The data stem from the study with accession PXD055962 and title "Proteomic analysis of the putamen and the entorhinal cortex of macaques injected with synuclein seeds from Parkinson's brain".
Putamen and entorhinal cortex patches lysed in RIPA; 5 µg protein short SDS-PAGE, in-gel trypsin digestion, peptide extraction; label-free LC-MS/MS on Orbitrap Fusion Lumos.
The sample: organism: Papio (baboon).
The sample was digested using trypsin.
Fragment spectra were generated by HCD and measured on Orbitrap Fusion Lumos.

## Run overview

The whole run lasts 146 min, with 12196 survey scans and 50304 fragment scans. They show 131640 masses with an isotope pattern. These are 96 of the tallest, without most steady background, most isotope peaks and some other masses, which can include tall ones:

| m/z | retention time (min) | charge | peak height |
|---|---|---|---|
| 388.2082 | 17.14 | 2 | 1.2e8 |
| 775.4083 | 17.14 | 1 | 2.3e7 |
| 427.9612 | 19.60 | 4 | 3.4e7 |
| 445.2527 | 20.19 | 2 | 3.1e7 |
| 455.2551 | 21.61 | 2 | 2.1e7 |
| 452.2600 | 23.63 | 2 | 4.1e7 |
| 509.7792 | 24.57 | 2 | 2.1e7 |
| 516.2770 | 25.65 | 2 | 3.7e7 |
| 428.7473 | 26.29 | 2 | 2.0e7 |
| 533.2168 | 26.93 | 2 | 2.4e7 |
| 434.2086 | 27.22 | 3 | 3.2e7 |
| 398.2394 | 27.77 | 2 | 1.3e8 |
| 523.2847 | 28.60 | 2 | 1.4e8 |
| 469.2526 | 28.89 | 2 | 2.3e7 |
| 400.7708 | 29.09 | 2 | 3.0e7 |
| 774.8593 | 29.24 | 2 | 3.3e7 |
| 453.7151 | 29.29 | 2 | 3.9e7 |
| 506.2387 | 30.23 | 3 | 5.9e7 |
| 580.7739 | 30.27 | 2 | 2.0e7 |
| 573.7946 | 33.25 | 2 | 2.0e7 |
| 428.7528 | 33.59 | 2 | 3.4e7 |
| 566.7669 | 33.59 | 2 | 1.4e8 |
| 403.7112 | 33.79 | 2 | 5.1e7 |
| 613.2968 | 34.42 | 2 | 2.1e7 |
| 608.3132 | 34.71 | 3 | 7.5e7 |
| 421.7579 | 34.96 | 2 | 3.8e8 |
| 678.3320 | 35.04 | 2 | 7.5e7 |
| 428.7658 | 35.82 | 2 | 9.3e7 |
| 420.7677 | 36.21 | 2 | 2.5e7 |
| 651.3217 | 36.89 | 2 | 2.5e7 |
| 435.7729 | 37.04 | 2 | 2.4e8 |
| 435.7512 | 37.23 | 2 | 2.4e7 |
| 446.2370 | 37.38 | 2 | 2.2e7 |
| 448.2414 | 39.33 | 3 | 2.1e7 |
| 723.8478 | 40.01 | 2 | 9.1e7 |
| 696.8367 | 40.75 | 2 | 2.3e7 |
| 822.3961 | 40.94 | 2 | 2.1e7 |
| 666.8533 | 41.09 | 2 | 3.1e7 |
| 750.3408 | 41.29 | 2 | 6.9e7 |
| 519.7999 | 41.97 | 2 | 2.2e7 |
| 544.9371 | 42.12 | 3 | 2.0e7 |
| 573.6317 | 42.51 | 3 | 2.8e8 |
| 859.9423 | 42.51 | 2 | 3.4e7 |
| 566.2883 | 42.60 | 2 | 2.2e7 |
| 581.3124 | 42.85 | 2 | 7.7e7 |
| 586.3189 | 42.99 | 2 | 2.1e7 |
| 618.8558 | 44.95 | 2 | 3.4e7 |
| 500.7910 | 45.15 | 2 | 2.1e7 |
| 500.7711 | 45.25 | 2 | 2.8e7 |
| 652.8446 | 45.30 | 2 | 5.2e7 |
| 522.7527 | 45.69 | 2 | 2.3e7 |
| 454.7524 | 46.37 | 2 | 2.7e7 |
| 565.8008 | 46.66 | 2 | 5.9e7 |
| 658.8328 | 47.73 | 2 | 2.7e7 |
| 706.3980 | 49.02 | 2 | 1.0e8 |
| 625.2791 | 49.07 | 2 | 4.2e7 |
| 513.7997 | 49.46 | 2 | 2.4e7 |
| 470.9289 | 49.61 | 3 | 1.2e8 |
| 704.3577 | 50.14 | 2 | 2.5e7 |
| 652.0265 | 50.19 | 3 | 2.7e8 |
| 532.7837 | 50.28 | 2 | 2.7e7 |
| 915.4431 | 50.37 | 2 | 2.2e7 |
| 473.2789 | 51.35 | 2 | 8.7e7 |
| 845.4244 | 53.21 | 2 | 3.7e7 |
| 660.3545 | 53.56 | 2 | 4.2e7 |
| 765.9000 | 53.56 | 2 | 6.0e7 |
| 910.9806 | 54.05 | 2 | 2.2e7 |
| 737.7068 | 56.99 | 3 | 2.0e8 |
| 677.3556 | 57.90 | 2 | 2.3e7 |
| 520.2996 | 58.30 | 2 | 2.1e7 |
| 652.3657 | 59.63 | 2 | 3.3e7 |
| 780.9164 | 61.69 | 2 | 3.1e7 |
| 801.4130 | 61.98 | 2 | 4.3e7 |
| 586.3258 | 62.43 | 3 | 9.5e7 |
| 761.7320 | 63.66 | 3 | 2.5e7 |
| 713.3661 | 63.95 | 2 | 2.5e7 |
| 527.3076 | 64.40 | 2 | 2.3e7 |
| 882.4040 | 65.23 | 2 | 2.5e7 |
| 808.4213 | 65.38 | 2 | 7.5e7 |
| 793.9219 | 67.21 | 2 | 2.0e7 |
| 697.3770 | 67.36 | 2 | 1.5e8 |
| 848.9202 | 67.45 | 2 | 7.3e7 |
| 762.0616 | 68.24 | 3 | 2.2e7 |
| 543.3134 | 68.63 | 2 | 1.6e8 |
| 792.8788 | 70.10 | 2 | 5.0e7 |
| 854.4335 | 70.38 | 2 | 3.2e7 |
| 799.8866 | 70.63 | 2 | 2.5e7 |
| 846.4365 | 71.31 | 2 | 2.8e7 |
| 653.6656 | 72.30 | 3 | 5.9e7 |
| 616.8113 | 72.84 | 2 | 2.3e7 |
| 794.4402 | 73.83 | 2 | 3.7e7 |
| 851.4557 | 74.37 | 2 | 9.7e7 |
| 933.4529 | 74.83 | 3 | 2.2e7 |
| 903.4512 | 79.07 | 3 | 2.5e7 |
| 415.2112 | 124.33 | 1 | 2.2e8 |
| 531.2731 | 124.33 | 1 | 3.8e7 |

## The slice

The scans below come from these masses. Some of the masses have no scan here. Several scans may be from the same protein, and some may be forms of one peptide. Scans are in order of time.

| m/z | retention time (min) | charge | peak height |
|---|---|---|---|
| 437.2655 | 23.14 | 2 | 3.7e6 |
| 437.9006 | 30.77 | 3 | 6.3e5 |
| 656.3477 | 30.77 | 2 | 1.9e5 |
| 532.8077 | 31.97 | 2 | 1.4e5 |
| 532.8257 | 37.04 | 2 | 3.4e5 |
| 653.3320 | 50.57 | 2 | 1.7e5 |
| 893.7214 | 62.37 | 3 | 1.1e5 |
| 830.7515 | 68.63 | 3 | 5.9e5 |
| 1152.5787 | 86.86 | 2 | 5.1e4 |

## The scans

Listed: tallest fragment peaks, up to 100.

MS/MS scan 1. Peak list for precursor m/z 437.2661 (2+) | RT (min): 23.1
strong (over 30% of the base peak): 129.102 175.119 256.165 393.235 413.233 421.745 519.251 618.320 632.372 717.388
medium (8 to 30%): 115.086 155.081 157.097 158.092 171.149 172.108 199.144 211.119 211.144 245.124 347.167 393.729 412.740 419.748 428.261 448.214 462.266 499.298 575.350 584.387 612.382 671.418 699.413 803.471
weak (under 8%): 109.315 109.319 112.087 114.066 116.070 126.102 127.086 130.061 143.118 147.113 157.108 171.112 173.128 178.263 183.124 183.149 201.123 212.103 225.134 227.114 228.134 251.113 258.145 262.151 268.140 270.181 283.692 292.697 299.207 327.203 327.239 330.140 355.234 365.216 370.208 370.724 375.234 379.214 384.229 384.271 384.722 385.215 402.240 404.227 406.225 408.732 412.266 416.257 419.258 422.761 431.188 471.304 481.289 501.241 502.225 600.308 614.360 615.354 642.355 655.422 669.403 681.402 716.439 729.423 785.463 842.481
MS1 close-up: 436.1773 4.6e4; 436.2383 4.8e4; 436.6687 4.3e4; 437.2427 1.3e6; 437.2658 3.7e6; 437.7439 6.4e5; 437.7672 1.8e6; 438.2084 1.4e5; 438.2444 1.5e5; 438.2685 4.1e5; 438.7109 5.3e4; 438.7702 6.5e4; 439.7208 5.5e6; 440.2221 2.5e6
Call: GLATRLSR 0.45; TQRLLSR 0.05
From: Connector enhancer of kinase suppressor of Ras 1 (CNKSR1, A0A096MPR8, Papio anubis), if the peptide is right
Fragment matches under the best match: 112.087 -> Imm-R-NH3 | 143.118 -> a2+ | 157.108 -> y1-H2O+ | 158.092 -> y1-NH3+ | 171.112 -> b2+ | 175.119 -> y1+ | 245.124 -> y2-NH3+ | 262.151 -> y2+ | 375.234 -> y3+ | 428.261 -> precursor-H2O++ | 471.304 -> a5+ | 481.289 -> b5-H2O+ | 499.298 -> b5+ | 584.387 -> a6+ | 612.382 -> b6+ | 615.354 -> y5-NH3+ | 671.418 -> a7+ | 681.402 -> b7-H2O+ | 699.413 -> b7+
Another precursor seems to contribute: GVVVATGDR (2+, m/z 437.24): 157.097 -> b2+ | 256.165 -> b3+ | 347.167 -> y3+ | 355.234 -> b4+ | 448.214 -> y4+ | 519.251 -> y5+ | 618.320 -> y6+ | 717.388 -> y7+

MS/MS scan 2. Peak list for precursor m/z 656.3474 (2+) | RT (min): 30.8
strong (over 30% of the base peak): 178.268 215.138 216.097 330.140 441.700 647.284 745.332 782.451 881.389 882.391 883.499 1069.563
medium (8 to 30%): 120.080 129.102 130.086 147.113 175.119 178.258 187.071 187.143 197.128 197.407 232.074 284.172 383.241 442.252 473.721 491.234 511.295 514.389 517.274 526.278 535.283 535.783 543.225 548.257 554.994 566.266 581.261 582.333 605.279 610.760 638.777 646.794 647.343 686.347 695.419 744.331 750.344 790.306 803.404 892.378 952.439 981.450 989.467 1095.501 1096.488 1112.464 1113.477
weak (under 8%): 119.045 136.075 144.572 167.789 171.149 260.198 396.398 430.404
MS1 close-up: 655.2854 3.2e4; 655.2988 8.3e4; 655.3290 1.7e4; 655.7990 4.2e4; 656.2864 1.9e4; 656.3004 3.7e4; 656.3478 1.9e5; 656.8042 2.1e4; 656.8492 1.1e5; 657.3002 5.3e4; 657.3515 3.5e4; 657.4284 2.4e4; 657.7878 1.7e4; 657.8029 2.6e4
Call: EIGETSLAQVHK 0.99
From: Neurocan core protein (NCAN, A0A0A0MXI6, Papio anubis)
Fragment matches: 129.102 -> y1-H2O+ | 130.086 -> y1-NH3+ | 147.113 -> y1+ | 215.138 -> a2+ | 284.172 -> y2+ | 383.241 -> y3+ | 442.252 -> y8++ | 511.295 -> y4+ | 526.278 -> y10-H2O++ | 535.283 -> y10++ | 535.783 -> y10++ 13C | 582.333 -> y5+ | 647.343 -> precursor-H2O++ | 695.419 -> y6+ | 782.451 -> y7+ | 883.499 -> y8+ | 1069.563 -> y10+

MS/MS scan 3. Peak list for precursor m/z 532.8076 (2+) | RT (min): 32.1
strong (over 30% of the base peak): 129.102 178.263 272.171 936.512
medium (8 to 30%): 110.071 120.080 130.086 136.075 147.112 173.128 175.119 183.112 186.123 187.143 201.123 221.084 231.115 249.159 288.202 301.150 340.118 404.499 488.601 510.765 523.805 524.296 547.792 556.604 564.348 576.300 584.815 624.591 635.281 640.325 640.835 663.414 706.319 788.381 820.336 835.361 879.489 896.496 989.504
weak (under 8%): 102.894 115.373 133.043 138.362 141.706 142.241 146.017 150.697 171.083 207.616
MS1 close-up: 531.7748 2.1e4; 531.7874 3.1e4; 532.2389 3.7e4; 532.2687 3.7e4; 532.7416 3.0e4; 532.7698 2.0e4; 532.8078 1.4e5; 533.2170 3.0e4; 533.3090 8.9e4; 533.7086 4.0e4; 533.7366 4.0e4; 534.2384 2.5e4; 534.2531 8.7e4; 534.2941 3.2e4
Call: KGDTVYILR 0.99
From: Sorbin and SH3 domain containing 2 (SORBS2, A0A2I3N7P2, Papio anubis)
Fragment matches: 136.075 -> Imm-Y | 175.119 -> y1+ | 186.123 -> b2+ | 288.202 -> y2+ | 301.150 -> b3+ | 523.805 -> precursor-H2O++ | 524.296 -> precursor-NH3++ | 564.348 -> y4+ | 663.414 -> y5+ | 879.489 -> y7+ | 936.512 -> y8+

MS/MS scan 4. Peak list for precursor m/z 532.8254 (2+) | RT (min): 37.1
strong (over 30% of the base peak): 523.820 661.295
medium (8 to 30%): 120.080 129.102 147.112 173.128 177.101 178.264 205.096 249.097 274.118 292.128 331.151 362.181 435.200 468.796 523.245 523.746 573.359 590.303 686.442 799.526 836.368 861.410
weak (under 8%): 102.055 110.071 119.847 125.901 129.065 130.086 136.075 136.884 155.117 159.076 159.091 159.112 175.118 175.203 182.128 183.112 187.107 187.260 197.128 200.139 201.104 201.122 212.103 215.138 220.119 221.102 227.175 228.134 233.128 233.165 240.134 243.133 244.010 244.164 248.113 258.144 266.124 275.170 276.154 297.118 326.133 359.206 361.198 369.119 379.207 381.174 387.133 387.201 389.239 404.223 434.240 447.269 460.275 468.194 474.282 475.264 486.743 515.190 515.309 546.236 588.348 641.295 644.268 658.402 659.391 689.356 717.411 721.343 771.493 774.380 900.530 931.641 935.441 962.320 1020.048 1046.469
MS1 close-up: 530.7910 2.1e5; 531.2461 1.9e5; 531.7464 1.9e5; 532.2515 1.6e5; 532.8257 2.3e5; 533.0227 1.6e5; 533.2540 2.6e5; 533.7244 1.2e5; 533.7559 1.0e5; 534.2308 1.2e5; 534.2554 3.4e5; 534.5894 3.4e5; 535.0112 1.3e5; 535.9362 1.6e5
Call: QHILLALEK 0.75
Fragment matches: 102.055 -> Imm-E | 110.071 -> Imm-H | 129.102 -> y1-H2O+ | 130.086 -> y1-NH3+ | 147.112 -> y1+ | 248.113 -> b2-H2O+ | 249.097 -> b2-NH3+ | 258.144 -> y2-H2O+ | 266.124 -> b2+ | 276.154 -> y2+ | 361.198 -> b3-H2O+ | 362.181 -> b3-NH3+ | 379.207 -> b3+ | 389.239 -> y3+ | 460.275 -> y4+ | 468.796 -> y8++ | 474.282 -> b4-H2O+ | 475.264 -> b4-NH3+ | 523.820 -> precursor-H2O++ | 573.359 -> y5+ | 588.348 -> b5-NH3+ | 658.402 -> b6-H2O+ | 659.391 -> b6-NH3+ | 686.442 -> y6+ | 799.526 -> y7+ | 900.530 -> b8-H2O+

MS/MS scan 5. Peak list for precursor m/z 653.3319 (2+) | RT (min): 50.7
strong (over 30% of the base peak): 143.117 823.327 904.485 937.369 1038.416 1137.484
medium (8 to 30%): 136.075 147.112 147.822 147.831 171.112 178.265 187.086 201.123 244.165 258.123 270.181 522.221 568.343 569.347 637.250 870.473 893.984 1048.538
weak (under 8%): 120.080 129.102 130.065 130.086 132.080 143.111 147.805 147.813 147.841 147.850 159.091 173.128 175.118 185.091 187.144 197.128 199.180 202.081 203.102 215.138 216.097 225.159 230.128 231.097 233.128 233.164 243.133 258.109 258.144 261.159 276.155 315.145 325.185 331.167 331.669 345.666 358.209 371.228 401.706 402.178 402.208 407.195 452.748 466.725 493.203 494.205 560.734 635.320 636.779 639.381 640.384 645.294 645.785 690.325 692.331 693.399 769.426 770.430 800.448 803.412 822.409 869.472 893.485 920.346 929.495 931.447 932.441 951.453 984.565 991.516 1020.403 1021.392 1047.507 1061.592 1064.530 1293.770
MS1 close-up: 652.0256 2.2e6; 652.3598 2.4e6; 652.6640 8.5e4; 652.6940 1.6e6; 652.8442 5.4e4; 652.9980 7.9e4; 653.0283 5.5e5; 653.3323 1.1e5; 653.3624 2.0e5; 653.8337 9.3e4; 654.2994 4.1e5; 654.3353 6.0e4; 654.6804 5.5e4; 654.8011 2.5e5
Call: AWGSPYIQEVR 0.90
From: Sorbin and SH3 domain containing 2 (SORBS2, A0A2I3N7P2, Papio anubis)
Fragment matches: 136.075 -> Imm-Y | 159.091 -> Imm-W | 175.118 -> y1+ | 230.128 -> a2+ | 258.123 -> b2+ | 315.145 -> b3+ | 402.178 -> b4+ | 452.748 -> y7++ | 904.485 -> y7+ | 991.516 -> y8+ | 1048.538 -> y9+
Another precursor seems to contribute: VAPEEHPVLLTEAPLNPK (3+, m/z 652.03): 147.112 -> y1+ | 171.112 -> b2+ | 244.165 -> y2+ | 358.209 -> y3+ | 568.343 -> y5+ | 639.381 -> y6+ | 869.472 -> y8+

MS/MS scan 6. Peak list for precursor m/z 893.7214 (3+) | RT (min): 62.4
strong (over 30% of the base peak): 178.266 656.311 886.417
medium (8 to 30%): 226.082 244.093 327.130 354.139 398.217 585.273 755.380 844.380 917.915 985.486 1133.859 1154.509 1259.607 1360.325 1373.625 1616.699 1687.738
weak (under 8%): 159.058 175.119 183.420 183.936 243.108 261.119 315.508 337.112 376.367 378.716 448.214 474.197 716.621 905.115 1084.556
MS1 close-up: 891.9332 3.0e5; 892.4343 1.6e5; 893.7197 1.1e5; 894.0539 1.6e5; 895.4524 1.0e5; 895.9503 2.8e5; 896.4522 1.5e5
Call: none found

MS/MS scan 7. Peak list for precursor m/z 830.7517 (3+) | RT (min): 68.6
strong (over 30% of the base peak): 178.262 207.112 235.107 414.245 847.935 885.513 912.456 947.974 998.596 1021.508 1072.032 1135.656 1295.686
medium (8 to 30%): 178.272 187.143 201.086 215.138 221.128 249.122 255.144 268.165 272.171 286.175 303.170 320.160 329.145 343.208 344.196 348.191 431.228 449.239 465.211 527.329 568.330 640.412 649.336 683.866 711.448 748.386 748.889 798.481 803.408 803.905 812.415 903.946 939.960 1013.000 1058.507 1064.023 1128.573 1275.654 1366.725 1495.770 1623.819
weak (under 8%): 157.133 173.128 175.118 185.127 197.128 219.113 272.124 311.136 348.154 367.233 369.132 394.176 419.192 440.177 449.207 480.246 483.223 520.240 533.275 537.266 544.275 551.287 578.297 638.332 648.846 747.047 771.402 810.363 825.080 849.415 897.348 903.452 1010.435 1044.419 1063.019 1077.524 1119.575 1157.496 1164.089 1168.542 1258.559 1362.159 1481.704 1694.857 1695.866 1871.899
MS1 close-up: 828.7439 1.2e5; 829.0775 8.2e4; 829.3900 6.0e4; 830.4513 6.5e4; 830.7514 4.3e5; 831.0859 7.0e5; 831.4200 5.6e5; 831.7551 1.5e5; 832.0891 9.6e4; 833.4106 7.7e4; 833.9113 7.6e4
Call: YALTFAEAQEAC[Carbamidomethyl]HLSSAIIAAPR 0.99
From: Neurocan core protein (NCAN, A0A0A0MXI6, Papio anubis)
Fragment matches: 157.133 -> int(AL-CO) | 175.118 -> y1+ | 185.127 -> int(AL) | 187.143 -> int(LT-CO) | 197.128 -> int(LT-H2O) | 201.086 -> int(AE) | 207.112 -> a2+ | 215.138 -> int(LT) | 219.113 -> int(FA) | 221.128 -> int(TF-CO) | 235.107 -> b2+ | 249.122 -> int(TF) | 255.144 -> y2-NH3+ | 268.165 -> int(ALT-H2O) | 272.124 -> int(AEA) | 272.171 -> y2+ | 286.175 -> int(ALT) | 311.136 -> int(EAQ-H2O) | 320.160 -> int(TFA) | 329.145 -> int(EAQ) | 343.208 -> y3+ | 348.154 -> int(FAE) | 348.191 -> b3+ | 369.132 -> int(AC[Carbamidomethyl]H) | 414.245 -> y4+ | 419.192 -> int(FAEA) | 431.228 -> b4-H2O+ | 449.239 -> b4+ | 527.329 -> y5+ | 568.330 -> y11++ | 578.297 -> b5-H2O+ | 640.412 -> y6+ | 649.336 -> b6-H2O+ | 683.866 -> y13++ | 711.448 -> y7+ | 748.386 -> y14++ | 748.889 -> y14++ 13C | 798.481 -> y8+ | 803.408 -> y15-H2O++ | 803.905 -> y15-NH3++ | 812.415 -> y15++ | 825.080 -> precursor-NH3+++ | 847.935 -> y16++ | 849.415 -> b8-H2O+ | 885.513 -> y9+ | 903.452 -> y17-H2O++ | 903.946 -> y17-NH3++ | 912.456 -> y17++ | 947.974 -> y18++ | 998.596 -> y10+ | 1013.000 -> y19-NH3++ | 1021.508 -> y19++ | 1063.019 -> y20-H2O++ | 1072.032 -> y20++ | 1119.575 -> y21-H2O++ | 1128.573 -> y21++ | 1135.656 -> y11+ | 1164.089 -> y22++ | 1295.686 -> y12+ | 1366.725 -> y13+ | 1495.770 -> y14+ | 1623.819 -> y15+ | 1694.857 -> y16+ | 1695.866 -> y16+ 13C

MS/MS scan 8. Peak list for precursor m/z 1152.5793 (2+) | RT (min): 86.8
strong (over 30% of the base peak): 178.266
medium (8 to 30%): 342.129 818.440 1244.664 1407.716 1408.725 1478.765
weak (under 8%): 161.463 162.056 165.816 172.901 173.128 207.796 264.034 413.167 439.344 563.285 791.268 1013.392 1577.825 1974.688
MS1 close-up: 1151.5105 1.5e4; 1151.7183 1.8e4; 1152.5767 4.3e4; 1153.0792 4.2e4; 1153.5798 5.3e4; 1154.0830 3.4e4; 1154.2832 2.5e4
Call: not identified

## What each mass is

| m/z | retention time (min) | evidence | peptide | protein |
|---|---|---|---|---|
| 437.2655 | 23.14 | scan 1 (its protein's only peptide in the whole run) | GLATRLSR (only a guess) | CNKSR1, if the peptide is right (rests on one peptide) |
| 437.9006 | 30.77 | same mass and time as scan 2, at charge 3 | EIGETSLAQVHK | NCAN |
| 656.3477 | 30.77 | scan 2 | EIGETSLAQVHK | NCAN |
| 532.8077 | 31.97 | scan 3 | KGDTVYILR | SORBS2 |
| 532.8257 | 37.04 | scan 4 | QHILLALEK (uncertain) | - |
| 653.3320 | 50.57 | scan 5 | AWGSPYIQEVR | SORBS2 |
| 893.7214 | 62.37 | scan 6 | unassigned | - |
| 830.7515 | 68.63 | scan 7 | YALTFAEAQEAC[Carbamidomethyl]HLSSAIIAAPR | NCAN |
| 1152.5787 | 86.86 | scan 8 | unassigned | - |

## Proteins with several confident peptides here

- Scans 2 and 7: 2 peptides of Neurocan core protein (NCAN, A0A0A0MXI6, Papio anubis). These scans cover residues 171-193 and 707-718 of its 1320 residues.
- Scans 3 and 5: 2 peptides of Sorbin and SH3 domain containing 2 (SORBS2, A0A2I3N7P2, Papio anubis). These scans cover residues 521-531 and 986-994 of its 1190 residues.